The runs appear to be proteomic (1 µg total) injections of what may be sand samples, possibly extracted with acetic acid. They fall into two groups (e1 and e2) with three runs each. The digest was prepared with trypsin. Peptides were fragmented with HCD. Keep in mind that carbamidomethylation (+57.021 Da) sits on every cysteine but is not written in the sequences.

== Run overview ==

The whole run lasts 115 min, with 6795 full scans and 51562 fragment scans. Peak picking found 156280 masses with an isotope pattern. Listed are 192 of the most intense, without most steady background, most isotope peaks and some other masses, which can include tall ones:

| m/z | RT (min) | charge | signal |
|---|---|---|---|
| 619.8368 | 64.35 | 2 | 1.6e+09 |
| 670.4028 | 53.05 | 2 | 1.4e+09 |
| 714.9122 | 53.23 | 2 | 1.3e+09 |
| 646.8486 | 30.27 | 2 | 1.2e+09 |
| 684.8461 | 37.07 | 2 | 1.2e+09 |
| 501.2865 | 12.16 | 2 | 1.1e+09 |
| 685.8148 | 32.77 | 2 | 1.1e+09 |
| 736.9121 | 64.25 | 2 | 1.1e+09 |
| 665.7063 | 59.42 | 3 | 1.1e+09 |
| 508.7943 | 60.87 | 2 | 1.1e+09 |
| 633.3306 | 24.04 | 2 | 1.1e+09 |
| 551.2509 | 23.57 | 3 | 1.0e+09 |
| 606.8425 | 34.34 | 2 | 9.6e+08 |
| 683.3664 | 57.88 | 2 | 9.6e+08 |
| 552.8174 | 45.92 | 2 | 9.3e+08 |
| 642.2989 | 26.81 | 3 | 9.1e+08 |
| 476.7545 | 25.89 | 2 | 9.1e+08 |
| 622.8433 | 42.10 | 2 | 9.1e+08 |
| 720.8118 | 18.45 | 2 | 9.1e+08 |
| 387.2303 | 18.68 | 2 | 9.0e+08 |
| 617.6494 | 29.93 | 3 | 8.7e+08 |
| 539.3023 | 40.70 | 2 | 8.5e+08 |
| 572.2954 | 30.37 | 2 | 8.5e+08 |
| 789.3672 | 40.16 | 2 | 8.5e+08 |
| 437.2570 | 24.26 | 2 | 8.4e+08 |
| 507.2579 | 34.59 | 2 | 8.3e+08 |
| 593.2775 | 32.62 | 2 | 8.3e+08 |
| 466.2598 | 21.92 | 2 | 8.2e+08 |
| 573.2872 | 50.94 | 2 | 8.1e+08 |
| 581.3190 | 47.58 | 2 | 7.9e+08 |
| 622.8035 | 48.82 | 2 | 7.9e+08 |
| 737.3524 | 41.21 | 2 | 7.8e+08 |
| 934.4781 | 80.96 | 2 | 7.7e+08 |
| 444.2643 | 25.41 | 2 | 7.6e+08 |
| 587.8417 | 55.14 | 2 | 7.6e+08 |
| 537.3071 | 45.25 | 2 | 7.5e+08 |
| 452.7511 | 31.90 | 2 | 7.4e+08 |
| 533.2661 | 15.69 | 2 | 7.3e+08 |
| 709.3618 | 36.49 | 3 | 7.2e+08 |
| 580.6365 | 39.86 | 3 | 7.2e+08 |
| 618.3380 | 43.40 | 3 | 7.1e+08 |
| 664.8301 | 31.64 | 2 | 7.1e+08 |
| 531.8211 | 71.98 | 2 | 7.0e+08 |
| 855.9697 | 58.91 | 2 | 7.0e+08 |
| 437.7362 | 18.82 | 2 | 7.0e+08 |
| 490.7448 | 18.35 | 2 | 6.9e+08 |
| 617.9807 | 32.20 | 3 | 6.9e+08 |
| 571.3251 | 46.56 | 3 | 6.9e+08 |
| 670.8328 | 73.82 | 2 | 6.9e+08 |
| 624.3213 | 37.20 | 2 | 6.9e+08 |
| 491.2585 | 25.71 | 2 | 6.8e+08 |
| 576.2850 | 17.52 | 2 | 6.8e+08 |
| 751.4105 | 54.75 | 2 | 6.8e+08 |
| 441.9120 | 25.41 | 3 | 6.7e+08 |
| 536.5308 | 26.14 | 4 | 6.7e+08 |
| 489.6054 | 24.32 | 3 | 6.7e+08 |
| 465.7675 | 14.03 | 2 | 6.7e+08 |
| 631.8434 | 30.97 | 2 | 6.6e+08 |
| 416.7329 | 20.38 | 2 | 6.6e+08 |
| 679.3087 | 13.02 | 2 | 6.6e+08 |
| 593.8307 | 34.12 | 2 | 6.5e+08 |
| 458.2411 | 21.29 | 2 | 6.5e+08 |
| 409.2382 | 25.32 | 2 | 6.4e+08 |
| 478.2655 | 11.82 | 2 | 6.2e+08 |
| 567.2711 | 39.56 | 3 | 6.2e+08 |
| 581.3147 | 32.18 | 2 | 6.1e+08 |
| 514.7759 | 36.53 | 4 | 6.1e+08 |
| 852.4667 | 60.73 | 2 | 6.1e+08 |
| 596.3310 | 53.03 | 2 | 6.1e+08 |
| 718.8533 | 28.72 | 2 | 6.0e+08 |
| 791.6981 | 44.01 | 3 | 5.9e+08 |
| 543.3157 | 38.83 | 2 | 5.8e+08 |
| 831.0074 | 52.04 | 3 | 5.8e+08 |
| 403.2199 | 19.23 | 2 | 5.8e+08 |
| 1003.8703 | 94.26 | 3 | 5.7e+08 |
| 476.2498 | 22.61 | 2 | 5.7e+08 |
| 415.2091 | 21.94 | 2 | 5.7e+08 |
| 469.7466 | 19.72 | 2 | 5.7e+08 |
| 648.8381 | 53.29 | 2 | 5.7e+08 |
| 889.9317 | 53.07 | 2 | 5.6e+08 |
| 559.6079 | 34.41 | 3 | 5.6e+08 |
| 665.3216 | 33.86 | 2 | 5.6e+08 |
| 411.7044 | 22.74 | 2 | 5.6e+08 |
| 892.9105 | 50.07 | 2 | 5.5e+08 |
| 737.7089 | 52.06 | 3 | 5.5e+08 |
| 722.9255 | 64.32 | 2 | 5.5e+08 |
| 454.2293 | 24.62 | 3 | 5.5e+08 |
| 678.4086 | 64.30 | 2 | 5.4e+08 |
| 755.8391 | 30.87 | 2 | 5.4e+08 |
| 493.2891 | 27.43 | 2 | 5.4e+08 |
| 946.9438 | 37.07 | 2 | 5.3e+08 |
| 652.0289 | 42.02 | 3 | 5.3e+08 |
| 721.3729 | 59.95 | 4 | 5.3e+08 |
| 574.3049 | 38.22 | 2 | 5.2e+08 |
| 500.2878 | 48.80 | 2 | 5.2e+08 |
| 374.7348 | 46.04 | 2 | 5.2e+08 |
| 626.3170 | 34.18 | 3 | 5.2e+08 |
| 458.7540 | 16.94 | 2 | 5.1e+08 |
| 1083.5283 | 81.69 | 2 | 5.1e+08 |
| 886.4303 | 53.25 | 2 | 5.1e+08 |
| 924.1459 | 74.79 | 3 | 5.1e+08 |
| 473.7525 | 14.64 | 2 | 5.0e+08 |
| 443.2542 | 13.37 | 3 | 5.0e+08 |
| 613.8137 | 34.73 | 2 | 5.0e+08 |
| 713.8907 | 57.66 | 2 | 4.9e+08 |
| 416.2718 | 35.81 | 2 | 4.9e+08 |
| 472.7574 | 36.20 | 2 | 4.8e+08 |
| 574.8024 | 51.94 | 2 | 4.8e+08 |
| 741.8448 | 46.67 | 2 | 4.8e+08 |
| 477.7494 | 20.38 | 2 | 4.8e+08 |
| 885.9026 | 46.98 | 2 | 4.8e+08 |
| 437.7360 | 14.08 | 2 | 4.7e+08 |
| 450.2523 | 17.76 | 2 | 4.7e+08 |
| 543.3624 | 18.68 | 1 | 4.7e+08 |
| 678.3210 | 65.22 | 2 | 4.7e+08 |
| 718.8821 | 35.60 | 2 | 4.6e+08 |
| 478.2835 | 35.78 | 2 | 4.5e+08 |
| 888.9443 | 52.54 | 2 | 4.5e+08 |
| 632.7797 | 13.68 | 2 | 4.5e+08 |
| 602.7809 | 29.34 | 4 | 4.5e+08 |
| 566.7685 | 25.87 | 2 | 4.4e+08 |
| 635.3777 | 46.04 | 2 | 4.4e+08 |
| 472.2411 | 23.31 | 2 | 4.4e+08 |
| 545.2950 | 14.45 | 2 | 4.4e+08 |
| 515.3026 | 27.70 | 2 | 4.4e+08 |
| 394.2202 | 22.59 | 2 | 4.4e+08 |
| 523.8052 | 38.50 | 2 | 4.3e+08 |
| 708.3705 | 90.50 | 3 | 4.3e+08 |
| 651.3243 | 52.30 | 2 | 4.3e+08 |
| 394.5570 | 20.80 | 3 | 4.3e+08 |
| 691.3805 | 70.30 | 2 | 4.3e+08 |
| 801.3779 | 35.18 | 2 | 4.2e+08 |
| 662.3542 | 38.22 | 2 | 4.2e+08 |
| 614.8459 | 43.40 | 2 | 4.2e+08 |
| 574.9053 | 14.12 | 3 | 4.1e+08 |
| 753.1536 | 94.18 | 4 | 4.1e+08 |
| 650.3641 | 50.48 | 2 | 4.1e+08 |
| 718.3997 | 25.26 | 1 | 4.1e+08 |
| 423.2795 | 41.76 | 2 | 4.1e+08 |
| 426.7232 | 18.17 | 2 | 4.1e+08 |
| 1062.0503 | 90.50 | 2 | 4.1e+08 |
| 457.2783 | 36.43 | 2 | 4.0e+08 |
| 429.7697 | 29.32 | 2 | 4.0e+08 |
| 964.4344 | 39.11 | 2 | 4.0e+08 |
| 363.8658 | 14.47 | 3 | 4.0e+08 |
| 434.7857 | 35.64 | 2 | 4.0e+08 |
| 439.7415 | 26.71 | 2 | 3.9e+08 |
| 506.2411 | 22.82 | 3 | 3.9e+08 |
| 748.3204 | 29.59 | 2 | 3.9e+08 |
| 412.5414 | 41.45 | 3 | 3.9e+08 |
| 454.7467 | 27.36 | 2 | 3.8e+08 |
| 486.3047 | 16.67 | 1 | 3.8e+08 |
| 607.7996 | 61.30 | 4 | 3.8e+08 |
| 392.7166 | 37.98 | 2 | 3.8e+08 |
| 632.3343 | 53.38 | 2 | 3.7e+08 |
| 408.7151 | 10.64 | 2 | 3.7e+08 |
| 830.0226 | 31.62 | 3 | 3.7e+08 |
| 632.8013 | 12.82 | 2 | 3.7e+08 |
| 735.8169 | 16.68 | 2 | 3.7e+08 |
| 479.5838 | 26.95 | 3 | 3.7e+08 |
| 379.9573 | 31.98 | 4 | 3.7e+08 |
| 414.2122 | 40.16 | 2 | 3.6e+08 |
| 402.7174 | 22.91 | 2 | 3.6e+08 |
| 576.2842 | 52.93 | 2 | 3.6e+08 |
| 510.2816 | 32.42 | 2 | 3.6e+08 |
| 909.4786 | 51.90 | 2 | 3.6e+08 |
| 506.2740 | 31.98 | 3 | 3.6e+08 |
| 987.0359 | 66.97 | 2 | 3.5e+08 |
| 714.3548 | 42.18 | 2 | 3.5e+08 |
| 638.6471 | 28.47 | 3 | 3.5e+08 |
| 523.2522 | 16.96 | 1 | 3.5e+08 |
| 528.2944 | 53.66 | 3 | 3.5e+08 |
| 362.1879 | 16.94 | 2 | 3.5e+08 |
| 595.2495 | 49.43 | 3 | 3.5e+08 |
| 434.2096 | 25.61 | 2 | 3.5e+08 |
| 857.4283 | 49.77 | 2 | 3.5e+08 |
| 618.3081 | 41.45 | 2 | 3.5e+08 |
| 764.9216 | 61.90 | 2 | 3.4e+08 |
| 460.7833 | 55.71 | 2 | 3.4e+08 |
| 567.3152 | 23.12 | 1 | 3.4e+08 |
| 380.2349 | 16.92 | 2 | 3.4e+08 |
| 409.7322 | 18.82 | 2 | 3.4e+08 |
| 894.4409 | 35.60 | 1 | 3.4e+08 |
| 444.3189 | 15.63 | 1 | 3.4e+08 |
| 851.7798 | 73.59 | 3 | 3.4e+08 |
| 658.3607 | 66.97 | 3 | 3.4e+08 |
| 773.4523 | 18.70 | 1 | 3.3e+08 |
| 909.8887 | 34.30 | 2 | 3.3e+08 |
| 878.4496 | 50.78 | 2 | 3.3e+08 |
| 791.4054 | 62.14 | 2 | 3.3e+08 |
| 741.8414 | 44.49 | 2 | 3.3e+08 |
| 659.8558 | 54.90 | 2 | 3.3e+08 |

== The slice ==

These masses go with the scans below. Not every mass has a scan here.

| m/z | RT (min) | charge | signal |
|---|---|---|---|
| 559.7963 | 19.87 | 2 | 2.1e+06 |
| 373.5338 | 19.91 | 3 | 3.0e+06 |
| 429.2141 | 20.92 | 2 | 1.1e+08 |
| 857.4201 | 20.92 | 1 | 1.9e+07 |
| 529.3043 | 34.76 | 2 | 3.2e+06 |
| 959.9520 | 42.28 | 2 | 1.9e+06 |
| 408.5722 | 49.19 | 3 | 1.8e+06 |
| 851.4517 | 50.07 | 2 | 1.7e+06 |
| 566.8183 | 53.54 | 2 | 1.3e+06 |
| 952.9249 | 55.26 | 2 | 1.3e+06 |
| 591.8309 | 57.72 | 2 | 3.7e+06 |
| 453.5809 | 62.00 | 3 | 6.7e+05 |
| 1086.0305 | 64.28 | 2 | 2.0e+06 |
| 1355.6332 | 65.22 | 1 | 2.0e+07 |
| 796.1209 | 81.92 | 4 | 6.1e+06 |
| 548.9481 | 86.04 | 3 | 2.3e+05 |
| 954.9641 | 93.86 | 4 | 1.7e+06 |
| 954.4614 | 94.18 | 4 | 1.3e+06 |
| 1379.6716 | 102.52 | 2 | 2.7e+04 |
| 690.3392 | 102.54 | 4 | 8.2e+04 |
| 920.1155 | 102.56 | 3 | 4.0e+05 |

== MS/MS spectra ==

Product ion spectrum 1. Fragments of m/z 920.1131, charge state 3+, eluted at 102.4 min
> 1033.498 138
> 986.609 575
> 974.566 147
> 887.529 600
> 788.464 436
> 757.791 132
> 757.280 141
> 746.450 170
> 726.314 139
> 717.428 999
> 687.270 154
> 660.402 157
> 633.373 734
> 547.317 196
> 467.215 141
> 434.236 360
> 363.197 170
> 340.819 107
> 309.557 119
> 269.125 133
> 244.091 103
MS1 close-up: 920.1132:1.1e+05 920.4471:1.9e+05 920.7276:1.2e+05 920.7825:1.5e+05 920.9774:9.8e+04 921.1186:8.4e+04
Top hit: GEYCMFNDDIQGTAAVVVAGLLASTR (prob. 90%)
Labelled peaks: 363.197 -> y_3+, 434.236 -> y_4+, 547.317 -> y_5+, 660.402 -> y_6+, 717.428 -> y_7+, 788.464 -> y_8+, 887.529 -> y_9+, 986.609 -> y_10+

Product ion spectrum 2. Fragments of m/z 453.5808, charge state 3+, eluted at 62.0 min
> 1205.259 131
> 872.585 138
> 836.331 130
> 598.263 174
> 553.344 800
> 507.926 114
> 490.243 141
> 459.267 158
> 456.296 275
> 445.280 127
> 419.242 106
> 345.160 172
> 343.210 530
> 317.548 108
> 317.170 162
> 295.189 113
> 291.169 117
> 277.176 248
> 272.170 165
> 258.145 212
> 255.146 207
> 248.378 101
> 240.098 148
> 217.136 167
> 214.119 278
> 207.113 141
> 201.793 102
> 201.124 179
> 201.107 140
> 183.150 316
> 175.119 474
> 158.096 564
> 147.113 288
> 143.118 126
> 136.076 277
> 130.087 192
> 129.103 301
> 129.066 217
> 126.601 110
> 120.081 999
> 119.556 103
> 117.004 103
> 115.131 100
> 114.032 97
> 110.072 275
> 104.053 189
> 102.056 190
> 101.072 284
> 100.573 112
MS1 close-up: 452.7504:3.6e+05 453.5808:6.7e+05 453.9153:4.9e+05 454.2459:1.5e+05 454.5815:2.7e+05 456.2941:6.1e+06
Top hit: VNMISFNPIAPR (prob. 99%)
Labelled peaks: 175.119 -> y_1+, 272.170 -> y_2+, 343.210 -> y_3+, 456.296 -> y_4+, 553.344 -> y_5+, 277.176 -> y_5++, 214.119 -> b_2+, 345.160 -> b_3+, 255.146 -> y_2-NH3+, 317.170 -> a_3+, 201.124 -> internal IS, 104.053 -> imm. M, 120.081 -> imm. F

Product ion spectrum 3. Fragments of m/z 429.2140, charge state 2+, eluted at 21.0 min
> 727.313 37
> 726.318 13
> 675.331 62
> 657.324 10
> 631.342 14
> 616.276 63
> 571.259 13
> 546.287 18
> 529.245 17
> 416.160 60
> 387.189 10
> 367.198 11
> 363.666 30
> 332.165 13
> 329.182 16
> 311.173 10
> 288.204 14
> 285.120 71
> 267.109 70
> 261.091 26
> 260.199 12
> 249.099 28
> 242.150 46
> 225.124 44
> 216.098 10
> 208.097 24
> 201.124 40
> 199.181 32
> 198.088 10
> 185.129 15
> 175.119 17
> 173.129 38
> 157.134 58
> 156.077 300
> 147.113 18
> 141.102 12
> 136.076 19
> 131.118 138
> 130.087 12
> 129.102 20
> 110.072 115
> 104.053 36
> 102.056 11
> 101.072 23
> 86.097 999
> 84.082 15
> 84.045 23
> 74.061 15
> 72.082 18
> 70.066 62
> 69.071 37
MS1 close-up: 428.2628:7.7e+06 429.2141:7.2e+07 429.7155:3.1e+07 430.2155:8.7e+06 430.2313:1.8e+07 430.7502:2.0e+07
Top hit: IQSLMEH (prob. 98%)
Labelled peaks: 156.077 -> y_1+, 285.120 -> y_2+, 416.160 -> y_3+, 529.245 -> y_4+, 616.276 -> y_5+, 242.150 -> b_2+, 329.182 -> b_3+, 267.109 -> y_2-H2O+, 726.318 -> y_6-H2O+, 727.313 -> y_6-NH3+, 363.666 -> y_6-H2O++, 225.124 -> b_2-NH3+, 311.173 -> b_3-H2O+, 173.129 -> internal SL-CO, 198.088 -> internal QS-H2O, 201.124 -> internal SL, 216.098 -> internal QS, 261.091 -> internal ME, 332.165 -> internal SLM, 84.045 -> imm. E-H2O, 86.097 -> imm. L/I, 101.072 -> imm. Q, 102.056 -> imm. E, 104.053 -> imm. M, 110.072 -> imm. H

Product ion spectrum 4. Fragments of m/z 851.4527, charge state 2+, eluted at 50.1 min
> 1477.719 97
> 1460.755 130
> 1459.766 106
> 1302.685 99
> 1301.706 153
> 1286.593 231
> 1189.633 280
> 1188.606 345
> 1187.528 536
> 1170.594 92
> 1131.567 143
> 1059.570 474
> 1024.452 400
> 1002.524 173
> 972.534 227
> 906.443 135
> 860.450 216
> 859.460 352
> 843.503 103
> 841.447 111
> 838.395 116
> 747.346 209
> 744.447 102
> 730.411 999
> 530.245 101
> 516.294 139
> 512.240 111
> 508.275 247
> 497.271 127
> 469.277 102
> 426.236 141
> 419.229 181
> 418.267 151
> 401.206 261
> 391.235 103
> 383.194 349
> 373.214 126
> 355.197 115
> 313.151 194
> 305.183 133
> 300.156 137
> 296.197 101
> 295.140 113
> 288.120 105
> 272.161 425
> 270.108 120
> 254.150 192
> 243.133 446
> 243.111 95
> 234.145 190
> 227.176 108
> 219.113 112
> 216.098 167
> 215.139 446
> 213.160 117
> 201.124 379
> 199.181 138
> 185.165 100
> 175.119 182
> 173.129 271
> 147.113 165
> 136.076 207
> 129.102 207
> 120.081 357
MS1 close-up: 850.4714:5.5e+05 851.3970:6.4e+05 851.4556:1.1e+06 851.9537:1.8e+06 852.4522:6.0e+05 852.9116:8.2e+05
Top hit: LEGTLESLEPSQLASK (prob. 99%)
Labelled peaks: 147.113 -> y_1+, 234.145 -> y_2+, 305.183 -> y_3+, 418.267 -> y_4+, 730.411 -> y_7+, 859.460 -> y_8+, 972.534 -> y_9+, 1059.570 -> y_10+, 1188.606 -> y_11+, 1301.706 -> y_12+, 1459.766 -> y_14+, 243.133 -> b_2+, 300.156 -> b_3+, 401.206 -> b_4+, 129.102 -> y_1-H2O+, 841.447 -> y_8-H2O+, 1170.594 -> y_11-H2O+, 383.194 -> b_4-H2O+, 215.139 -> a_2+, 272.161 -> a_3+, 173.129 -> internal SL-CO, 201.124 -> internal SL, 216.098 -> internal SQ, 270.108 -> internal EGT-H2O, 288.120 -> internal EGT, 295.140 -> internal PSQ-H2O, 313.151 -> internal PSQ, 426.236 -> internal PSQL, 497.271 -> internal PSQLA

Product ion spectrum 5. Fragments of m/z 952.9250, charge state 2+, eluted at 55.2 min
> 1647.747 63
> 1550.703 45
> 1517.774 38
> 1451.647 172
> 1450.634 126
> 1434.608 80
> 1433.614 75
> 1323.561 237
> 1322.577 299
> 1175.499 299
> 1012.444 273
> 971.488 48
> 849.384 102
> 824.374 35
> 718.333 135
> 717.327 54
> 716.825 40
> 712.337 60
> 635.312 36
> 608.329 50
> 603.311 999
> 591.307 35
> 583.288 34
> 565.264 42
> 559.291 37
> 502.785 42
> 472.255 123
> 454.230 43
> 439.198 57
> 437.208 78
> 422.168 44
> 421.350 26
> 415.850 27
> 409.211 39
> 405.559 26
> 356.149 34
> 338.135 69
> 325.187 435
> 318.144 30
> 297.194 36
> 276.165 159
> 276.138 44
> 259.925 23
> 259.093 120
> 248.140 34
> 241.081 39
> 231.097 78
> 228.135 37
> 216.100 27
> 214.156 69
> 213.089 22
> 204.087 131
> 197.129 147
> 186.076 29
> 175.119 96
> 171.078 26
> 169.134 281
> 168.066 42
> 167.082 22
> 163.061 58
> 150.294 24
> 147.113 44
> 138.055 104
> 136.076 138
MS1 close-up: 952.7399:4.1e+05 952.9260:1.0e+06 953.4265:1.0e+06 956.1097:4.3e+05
Top hit: EEPVQFYYMDPTETR (prob. 99%)
Labelled peaks: 175.119 -> y_1+, 276.165 -> y_2+, 603.311 -> y_5+, 718.333 -> y_6+, 849.384 -> y_7+, 1012.444 -> y_8+, 1175.499 -> y_9+, 1322.577 -> y_10+, 1450.634 -> y_11+, 259.093 -> b_2+, 356.149 -> b_3+, 1433.614 -> y_11-NH3+, 241.081 -> b_2-H2O+, 338.135 -> b_3-H2O+, 437.208 -> b_4-H2O+, 565.264 -> b_5-H2O+, 712.337 -> b_6-H2O+, 231.097 -> a_2+, 169.134 -> internal PV-CO, 197.129 -> internal PV, 213.089 -> internal DP, 228.135 -> internal VQ, 325.187 -> internal PVQ, 439.198 -> internal QFY, 454.230 -> internal EPVQ, 472.255 -> internal PVQF, 136.076 -> imm. Y, 1434.608 -> y_11-NH3+ M+1, 1451.647 -> y_11+ M+1

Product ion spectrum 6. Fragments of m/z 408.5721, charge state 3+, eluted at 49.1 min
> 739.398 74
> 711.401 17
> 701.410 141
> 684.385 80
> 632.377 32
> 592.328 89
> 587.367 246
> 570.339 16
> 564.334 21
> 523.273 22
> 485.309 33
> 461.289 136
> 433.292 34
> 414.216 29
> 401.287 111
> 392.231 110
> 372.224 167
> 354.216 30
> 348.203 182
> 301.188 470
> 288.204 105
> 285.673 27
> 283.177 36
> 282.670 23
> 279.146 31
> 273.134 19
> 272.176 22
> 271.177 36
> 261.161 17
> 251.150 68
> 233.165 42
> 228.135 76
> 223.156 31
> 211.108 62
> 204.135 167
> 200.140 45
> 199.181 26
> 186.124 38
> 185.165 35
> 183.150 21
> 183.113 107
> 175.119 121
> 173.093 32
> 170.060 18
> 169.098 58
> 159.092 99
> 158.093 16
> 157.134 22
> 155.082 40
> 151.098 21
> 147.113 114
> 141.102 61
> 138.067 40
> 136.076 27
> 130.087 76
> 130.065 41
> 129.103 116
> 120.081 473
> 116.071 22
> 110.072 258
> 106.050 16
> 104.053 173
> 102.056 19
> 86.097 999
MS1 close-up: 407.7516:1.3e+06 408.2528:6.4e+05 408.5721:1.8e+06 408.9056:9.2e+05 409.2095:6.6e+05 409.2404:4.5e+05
Top hit: PLHLMFIAPGK (prob. 99%)
Labelled peaks: 147.113 -> y_1+, 204.135 -> y_2+, 301.188 -> y_3+, 151.098 -> y_3++, 372.224 -> y_4+, 485.309 -> y_5+, 632.377 -> y_6+, 348.203 -> b_3+, 461.289 -> b_4+, 592.328 -> b_5+, 739.398 -> b_6+, 129.103 -> y_1-H2O+, 130.087 -> y_1-NH3+, 186.124 -> y_2-H2O+, 283.177 -> y_3-H2O+, 354.216 -> y_4-H2O+, 183.150 -> a_2+, 433.292 -> a_4+, 564.334 -> a_5+, 711.401 -> a_6+, 141.102 -> internal AP-CO, 155.082 -> internal PG, 169.098 -> internal AP, 223.156 -> internal LH-CO, 233.165 -> internal FI-CO, 251.150 -> internal LH, 261.161 -> internal FI, 86.097 -> imm. L/I, 104.053 -> imm. M, 110.072 -> imm. H, 120.081 -> imm. F

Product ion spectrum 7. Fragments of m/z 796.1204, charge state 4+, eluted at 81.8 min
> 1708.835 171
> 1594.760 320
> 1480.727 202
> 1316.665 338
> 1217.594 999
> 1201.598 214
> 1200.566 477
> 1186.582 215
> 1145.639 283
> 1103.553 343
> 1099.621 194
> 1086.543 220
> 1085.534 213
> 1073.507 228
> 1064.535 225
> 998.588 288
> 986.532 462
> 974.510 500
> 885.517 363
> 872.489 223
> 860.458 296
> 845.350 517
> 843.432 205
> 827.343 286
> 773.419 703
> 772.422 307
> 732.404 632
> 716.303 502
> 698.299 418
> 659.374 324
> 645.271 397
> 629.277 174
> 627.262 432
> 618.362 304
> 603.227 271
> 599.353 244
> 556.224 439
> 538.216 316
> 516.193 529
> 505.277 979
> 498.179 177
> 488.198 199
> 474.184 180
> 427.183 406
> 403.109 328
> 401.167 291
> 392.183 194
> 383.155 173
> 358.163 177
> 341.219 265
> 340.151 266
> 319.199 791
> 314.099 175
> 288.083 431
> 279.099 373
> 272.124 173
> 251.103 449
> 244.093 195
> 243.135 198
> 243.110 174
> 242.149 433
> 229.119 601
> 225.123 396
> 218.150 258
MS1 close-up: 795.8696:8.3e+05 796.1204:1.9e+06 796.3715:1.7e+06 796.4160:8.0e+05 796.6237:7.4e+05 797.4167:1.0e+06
Top hit: EIDSEAAELDGDDLIDYVNENQNLWTAK as its M+1 isotope (prob. 99%)
Labelled peaks: 218.150 -> y_2+, 319.199 -> y_3+, 505.277 -> y_4+, 618.362 -> y_5+, 732.404 -> y_6+, 860.458 -> y_7+, 974.510 -> y_8+, 1103.553 -> y_9+, 1217.594 -> y_10+, 1316.665 -> y_11+, 1594.760 -> y_13+, 243.135 -> b_2+, 358.163 -> b_3+, 645.271 -> b_6+, 716.303 -> b_7+, 845.350 -> b_8+, 843.432 -> y_7-NH3+, 1085.534 -> y_9-H2O+, 1086.543 -> y_9-NH3+, 1200.566 -> y_10-NH3+, 225.123 -> b_2-H2O+, 340.151 -> b_3-H2O+, 427.183 -> b_4-H2O+, 556.224 -> b_5-H2O+, 627.262 -> b_6-H2O+, 698.299 -> b_7-H2O+, 827.343 -> b_8-H2O+, 229.119 -> internal ID, 243.110 -> internal NQ, 244.093 -> internal NE, 251.103 -> internal DY-CO, 272.124 -> internal EAA, 279.099 -> internal DY, 288.083 -> internal DGD, 392.183 -> internal IDY, 401.167 -> internal EAAE, 403.109 -> internal DGDD

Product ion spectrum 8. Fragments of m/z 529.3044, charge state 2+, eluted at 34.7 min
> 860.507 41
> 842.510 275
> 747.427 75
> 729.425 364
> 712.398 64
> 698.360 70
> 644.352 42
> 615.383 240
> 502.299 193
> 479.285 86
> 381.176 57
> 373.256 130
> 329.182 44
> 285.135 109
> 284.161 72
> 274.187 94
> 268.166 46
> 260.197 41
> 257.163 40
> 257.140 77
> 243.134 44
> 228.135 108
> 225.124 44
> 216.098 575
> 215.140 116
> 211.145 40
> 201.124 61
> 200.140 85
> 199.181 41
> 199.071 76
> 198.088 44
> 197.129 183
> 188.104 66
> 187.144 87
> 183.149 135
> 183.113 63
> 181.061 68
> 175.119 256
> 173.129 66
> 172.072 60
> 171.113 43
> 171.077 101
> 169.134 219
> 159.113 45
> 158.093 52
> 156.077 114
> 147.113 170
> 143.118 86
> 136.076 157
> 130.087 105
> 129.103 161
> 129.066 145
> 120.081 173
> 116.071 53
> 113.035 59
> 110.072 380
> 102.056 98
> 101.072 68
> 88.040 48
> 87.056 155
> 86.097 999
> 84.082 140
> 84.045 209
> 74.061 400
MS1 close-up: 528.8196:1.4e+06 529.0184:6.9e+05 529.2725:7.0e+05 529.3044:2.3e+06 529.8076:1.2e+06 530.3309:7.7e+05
Top hit: TNLNLEVVR (prob. 99%)
Labelled peaks: 175.119 -> y_1+, 274.187 -> y_2+, 373.256 -> y_3+, 502.299 -> y_4+, 615.383 -> y_5+, 729.425 -> y_6+, 842.510 -> y_7+, 216.098 -> b_2+, 329.182 -> b_3+, 158.093 -> y_1-NH3+, 257.163 -> y_2-NH3+, 712.398 -> y_6-NH3+, 198.088 -> b_2-H2O+, 199.071 -> b_2-NH3+, 74.061 -> a_1+, 188.104 -> a_2+, 200.140 -> internal NL-CO, 215.140 -> internal LE-CO, 225.124 -> internal LE-H2O, 228.135 -> internal NL, 243.134 -> internal LE, 84.045 -> imm. E-H2O, 86.097 -> imm. L/I, 87.056 -> imm. N, 102.056 -> imm. E

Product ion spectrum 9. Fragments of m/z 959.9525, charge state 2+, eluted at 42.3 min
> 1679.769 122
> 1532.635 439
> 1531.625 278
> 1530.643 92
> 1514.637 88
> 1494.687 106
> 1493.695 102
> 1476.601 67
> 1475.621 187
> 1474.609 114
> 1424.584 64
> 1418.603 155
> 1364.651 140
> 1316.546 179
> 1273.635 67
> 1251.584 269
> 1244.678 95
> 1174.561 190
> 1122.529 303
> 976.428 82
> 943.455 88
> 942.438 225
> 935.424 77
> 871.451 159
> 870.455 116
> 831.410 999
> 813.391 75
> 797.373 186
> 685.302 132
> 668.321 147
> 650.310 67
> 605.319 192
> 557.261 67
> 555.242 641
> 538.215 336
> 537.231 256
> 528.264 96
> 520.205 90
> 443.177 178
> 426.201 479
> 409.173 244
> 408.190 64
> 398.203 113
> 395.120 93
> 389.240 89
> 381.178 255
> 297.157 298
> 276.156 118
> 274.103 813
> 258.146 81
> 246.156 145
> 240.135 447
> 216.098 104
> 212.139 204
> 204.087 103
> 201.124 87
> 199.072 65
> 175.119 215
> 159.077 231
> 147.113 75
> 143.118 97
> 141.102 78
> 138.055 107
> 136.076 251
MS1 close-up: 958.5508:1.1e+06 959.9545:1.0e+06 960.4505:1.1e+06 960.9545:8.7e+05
Top hit: (+26)-VNGEEIEYQPESEIEK (prob. 55%); alternatively another sequence or form (prob. 45%)
Labelled peaks: 147.113 -> y_1+, 276.156 -> y_2+, 389.240 -> y_3+, 605.319 -> y_5+, 831.410 -> y_7+, 1122.529 -> y_9+, 1251.584 -> y_10+, 1364.651 -> y_11+, 1493.695 -> y_12+, 1679.769 -> y_14+, 240.135 -> b_2+, 297.157 -> b_3+, 426.201 -> b_4+, 555.242 -> b_5+, 668.321 -> b_6+, 797.373 -> b_7+, 1530.643 -> b_13+, 258.146 -> y_2-H2O+, 813.391 -> y_7-H2O+, 408.190 -> b_4-H2O+, 409.173 -> b_4-NH3+, 537.231 -> b_5-H2O+, 538.215 -> b_5-NH3+, 650.310 -> b_6-H2O+, 942.438 -> b_8-H2O+, 212.139 -> a_2+, 398.203 -> a_4+, 443.177 -> internal PESE, 685.302 -> internal PESEIE, 136.076 -> imm. Y, 1494.687 -> y_12+ M+1

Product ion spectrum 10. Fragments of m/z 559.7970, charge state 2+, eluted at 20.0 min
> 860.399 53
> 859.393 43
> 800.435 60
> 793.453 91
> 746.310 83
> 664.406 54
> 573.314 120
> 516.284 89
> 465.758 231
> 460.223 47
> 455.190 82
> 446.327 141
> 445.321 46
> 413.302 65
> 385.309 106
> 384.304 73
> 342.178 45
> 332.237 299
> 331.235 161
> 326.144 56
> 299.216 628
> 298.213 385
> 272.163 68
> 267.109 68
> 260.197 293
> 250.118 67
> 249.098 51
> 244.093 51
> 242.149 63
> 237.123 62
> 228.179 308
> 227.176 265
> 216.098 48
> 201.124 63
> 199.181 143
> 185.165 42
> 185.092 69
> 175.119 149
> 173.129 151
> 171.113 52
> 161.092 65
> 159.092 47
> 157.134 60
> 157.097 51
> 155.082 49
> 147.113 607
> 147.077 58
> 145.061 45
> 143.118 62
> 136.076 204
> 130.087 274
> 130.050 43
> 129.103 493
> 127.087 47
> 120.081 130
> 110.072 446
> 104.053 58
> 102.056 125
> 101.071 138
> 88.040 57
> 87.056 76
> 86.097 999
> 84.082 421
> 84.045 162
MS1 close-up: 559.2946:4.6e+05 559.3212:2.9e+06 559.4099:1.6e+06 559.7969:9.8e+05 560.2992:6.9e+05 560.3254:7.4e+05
Top hit: TSHEYQLLK (prob. 99%)
Labelled peaks: 147.113 -> y_1+, 260.197 -> y_2+, 664.406 -> y_5+, 793.453 -> y_6+, 465.758 -> y_7++, 326.144 -> b_3+, 455.190 -> b_4+, 746.310 -> b_6+, 859.393 -> b_7+, 129.103 -> y_1-H2O+, 130.087 -> y_1-NH3+, 161.092 -> a_2+, 84.045 -> imm. E-H2O, 84.082 -> imm. K-NH3, 86.097 -> imm. L/I, 101.071 -> imm. Q, 102.056 -> imm. E, 110.072 -> imm. H, 136.076 -> imm. Y

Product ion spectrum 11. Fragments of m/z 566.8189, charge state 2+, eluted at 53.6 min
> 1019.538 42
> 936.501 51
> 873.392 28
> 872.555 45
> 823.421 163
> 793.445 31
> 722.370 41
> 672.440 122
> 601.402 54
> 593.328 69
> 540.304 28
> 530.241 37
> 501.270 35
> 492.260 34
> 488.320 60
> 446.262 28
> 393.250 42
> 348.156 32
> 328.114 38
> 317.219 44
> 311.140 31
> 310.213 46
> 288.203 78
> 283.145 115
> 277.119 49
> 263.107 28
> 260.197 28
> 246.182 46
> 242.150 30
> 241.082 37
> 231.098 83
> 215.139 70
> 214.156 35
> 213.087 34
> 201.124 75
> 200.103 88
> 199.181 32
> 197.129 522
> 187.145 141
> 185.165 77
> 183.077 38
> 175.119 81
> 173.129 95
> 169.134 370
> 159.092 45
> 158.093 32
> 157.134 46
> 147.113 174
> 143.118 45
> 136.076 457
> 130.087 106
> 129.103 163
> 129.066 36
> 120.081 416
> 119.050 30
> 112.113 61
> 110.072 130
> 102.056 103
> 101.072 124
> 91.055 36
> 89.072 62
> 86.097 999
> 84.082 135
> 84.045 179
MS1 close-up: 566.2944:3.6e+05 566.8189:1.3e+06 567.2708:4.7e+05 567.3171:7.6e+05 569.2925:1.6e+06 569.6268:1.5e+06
Top hit: (+26)-LGLTEFEAVK (prob. 65%); alternatively another sequence or form (prob. 35%)
Labelled peaks: 147.113 -> y_1+, 246.182 -> y_2+, 317.219 -> y_3+, 446.262 -> y_4+, 593.328 -> y_5+, 722.370 -> y_6+, 823.421 -> y_7+, 936.501 -> y_8+, 197.129 -> b_2+, 310.213 -> b_3+, 540.304 -> b_5+, 129.103 -> y_1-H2O+, 130.087 -> y_1-NH3+, 393.250 -> b_4-H2O+, 112.113 -> a_1+, 169.134 -> a_2+, 187.145 -> internal LT-CO, 213.087 -> internal TE-H2O, 215.139 -> internal LT, 231.098 -> internal TE, 277.119 -> internal EF, 348.156 -> internal FEA, 84.045 -> imm. E-H2O, 84.082 -> imm. K-NH3, 86.097 -> imm. L/I, 102.056 -> imm. E, 120.081 -> imm. F

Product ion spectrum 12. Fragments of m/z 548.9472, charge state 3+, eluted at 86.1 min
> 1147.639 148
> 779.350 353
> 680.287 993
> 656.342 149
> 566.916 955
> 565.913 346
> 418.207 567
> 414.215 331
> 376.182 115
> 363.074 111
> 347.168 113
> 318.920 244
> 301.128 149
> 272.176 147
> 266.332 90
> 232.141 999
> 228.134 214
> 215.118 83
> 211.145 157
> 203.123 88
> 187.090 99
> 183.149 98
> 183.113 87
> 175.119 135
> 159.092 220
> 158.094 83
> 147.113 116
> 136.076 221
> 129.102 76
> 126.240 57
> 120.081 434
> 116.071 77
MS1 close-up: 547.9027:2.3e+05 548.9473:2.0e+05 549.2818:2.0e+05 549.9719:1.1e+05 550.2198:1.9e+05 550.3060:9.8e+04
Top hit: LNWIEPLVMMADGR (prob. 99%)
Labelled peaks: 175.119 -> y_1+, 232.141 -> y_2+, 347.168 -> y_3+, 418.207 -> y_4+, 680.287 -> y_6+, 779.350 -> y_7+, 228.134 -> b_2+, 414.215 -> b_3+, 656.342 -> b_5+, 158.094 -> y_1-NH3+, 183.149 -> internal PL-CO, 211.145 -> internal PL, 301.128 -> internal NW, 159.092 -> imm. W

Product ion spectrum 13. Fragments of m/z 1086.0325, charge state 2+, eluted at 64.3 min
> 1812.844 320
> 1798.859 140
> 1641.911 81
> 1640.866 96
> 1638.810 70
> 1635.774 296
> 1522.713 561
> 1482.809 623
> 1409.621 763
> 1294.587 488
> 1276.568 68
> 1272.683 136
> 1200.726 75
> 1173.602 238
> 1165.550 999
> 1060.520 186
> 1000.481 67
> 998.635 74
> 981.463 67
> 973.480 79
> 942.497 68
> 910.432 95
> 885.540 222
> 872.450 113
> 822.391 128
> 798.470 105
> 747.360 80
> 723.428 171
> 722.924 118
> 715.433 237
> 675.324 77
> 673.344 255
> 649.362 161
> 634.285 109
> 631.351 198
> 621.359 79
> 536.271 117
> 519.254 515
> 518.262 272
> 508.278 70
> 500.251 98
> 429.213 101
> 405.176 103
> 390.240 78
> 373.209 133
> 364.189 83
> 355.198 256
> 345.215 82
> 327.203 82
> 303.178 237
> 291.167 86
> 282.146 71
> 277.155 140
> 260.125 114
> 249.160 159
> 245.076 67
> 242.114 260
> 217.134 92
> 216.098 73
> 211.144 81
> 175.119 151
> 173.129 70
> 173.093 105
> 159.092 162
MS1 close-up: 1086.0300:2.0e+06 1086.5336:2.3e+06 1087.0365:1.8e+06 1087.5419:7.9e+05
Top hit: TASLYLIDEPSAYLDSEQR (prob. 99%)
Labelled peaks: 175.119 -> y_1+, 303.178 -> y_2+, 519.254 -> y_4+, 634.285 -> y_5+, 747.360 -> y_6+, 910.432 -> y_7+, 981.463 -> y_8+, 1165.550 -> y_10+, 1294.587 -> y_11+, 1409.621 -> y_12+, 1522.713 -> y_13+, 1635.774 -> y_14+, 1798.859 -> y_15+, 173.093 -> b_2+, 260.125 -> b_3+, 373.209 -> b_4+, 536.271 -> b_5+, 649.362 -> b_6+, 1276.568 -> y_11-H2O+, 242.114 -> b_3-H2O+, 355.198 -> b_4-H2O+, 518.262 -> b_5-H2O+, 631.351 -> b_6-H2O+, 345.215 -> a_4+, 508.278 -> a_5+, 621.359 -> a_6+, 245.076 -> internal DE, 249.160 -> internal LY-CO, 277.155 -> internal LY, 364.189 -> internal SLY, 390.240 -> internal LYL

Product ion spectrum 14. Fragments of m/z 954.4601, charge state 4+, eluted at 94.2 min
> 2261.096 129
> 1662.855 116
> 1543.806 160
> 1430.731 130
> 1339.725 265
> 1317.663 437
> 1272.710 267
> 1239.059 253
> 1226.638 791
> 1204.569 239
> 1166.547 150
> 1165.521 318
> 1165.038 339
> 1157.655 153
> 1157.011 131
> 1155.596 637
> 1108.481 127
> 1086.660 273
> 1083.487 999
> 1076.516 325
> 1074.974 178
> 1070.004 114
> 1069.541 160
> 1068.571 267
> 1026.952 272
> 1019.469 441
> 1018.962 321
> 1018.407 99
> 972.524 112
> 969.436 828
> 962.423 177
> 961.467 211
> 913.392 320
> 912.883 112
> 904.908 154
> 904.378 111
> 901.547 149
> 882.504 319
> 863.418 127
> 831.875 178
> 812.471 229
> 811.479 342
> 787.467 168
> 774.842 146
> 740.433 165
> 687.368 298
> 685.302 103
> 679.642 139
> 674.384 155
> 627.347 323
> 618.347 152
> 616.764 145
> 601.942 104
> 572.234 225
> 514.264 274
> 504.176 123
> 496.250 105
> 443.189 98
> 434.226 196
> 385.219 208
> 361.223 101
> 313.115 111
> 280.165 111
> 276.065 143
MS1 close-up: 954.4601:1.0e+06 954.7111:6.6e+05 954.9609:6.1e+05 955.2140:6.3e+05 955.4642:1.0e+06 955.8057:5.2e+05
Top hit: LPDNNSTTRPFDSTDFEVEYFIASDAAAIIEHTK (prob. 90%)
Labelled peaks: 385.219 -> y_3+, 514.264 -> y_4+, 627.347 -> y_5+, 740.433 -> y_6+, 811.479 -> y_7+, 882.504 -> y_8+, 1068.571 -> y_10+, 1155.596 -> y_11+, 1226.638 -> y_12+, 1339.725 -> y_13+, 904.908 -> b_16++, 969.436 -> b_17++, 1018.962 -> b_18++, 1083.487 -> b_19++, 496.250 -> y_4-H2O+, 1074.974 -> b_19-NH3++, 1019.469 -> b_18++ M+1

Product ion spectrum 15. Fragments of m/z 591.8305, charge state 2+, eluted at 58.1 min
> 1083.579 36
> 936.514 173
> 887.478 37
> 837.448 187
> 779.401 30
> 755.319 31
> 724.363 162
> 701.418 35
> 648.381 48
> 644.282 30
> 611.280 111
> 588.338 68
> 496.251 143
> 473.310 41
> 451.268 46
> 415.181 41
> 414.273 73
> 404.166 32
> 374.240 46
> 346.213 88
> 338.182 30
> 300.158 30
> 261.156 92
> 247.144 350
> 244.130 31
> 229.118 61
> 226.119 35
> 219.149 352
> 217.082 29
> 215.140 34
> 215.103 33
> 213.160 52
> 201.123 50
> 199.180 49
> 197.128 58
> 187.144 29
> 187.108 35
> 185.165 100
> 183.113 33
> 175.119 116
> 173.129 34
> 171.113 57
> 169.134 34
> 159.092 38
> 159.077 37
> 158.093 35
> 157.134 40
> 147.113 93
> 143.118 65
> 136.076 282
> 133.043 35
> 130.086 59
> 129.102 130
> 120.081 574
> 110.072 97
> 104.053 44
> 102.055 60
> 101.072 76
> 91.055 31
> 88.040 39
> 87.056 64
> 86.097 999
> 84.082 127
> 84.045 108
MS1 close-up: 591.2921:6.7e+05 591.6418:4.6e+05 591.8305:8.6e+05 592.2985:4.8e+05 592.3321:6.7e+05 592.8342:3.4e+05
Top hit: VFVILDYASR (prob. 99%)
Labelled peaks: 175.119 -> y_1+, 496.251 -> y_4+, 611.280 -> y_5+, 724.363 -> y_6+, 837.448 -> y_7+, 936.514 -> y_8+, 1083.579 -> y_9+, 247.144 -> b_2+, 346.213 -> b_3+, 158.093 -> y_1-NH3+, 219.149 -> a_2+, 159.077 -> internal AS, 185.165 -> internal VI-CO, 201.123 -> internal LD-CO, 213.160 -> internal VI, 229.118 -> internal LD, 86.097 -> imm. L/I, 88.040 -> imm. D, 120.081 -> imm. F, 136.076 -> imm. Y
Further peaks fit a co-eluting peptide: QLCQNAGLDALDVLNK [z=3] - 147.113 -> y_1+, 261.156 -> y_2+, 374.240 -> y_3+, 473.310 -> y_4+, 588.338 -> y_5+, 644.282 -> b_5+, 701.418 -> y_6+, 887.478 -> y_8+

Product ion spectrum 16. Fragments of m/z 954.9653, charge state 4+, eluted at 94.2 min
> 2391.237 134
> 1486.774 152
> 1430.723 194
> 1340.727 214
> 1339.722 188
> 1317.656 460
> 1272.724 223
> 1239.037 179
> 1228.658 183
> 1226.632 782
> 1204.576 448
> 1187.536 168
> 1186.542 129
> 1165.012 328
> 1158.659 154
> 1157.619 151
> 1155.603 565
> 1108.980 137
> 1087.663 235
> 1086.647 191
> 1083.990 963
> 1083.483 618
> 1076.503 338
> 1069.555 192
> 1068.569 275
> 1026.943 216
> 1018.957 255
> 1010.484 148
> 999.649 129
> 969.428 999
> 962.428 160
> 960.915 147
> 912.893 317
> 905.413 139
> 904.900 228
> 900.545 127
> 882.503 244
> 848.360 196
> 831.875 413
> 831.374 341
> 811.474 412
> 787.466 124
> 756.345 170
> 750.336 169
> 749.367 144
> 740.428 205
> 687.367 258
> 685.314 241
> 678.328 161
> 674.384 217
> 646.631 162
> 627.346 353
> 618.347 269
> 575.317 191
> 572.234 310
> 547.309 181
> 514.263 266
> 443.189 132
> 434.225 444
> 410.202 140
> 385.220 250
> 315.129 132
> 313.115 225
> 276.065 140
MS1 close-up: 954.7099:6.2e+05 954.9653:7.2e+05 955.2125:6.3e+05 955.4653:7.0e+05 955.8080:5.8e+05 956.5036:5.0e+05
Top hit: LPDNNSTTRPFDSTDFEVEYFIASDAAAIIEHTK as its M+2 isotope (prob. 90%)
Labelled peaks: 385.220 -> y_3+, 514.263 -> y_4+, 627.346 -> y_5+, 740.428 -> y_6+, 811.474 -> y_7+, 882.503 -> y_8+, 1068.569 -> y_10+, 1155.603 -> y_11+, 1226.632 -> y_12+, 1339.722 -> y_13+, 1486.774 -> y_14+, 831.374 -> b_15++, 904.900 -> b_16++, 969.428 -> b_17++, 1018.957 -> b_18++, 1083.483 -> b_19++, 1165.012 -> b_20++, 960.915 -> b_17-NH3++, 831.875 -> b_15++ M+1, 1083.990 -> b_19++ M+1, 1340.727 -> y_13+ M+1

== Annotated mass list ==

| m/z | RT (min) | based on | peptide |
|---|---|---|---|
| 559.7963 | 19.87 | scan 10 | TSHEYQLLK |
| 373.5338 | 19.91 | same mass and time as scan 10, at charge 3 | TSHEYQLLK |
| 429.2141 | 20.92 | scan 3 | IQSLMEH |
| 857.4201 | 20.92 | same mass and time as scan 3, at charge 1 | IQSLMEH |
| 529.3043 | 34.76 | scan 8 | TNLNLEVVR |
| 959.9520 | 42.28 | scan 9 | (+26)-VNGEEIEYQPESEIEK (uncertain) |
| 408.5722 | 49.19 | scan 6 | PLHLMFIAPGK |
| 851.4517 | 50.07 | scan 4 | LEGTLESLEPSQLASK |
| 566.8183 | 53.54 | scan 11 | (+26)-LGLTEFEAVK (uncertain) |
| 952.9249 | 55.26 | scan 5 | EEPVQFYYMDPTETR |
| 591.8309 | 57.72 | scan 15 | VFVILDYASR |
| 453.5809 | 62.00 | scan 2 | VNMISFNPIAPR |
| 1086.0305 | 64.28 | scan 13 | TASLYLIDEPSAYLDSEQR |
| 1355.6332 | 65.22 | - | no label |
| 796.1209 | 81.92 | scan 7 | EIDSEAAELDGDDLIDYVNENQNLWTAK as its M+1 isotope |
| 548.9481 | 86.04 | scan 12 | LNWIEPLVMMADGR |
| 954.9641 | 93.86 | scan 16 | LPDNNSTTRPFDSTDFEVEYFIASDAAAIIEHTK as its M+2 isotope |
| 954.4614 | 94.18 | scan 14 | LPDNNSTTRPFDSTDFEVEYFIASDAAAIIEHTK |
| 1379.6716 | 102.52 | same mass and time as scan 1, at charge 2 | GEYCMFNDDIQGTAAVVVAGLLASTR |
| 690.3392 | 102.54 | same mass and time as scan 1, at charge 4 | GEYCMFNDDIQGTAAVVVAGLLASTR |
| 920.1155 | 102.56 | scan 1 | GEYCMFNDDIQGTAAVVVAGLLASTR |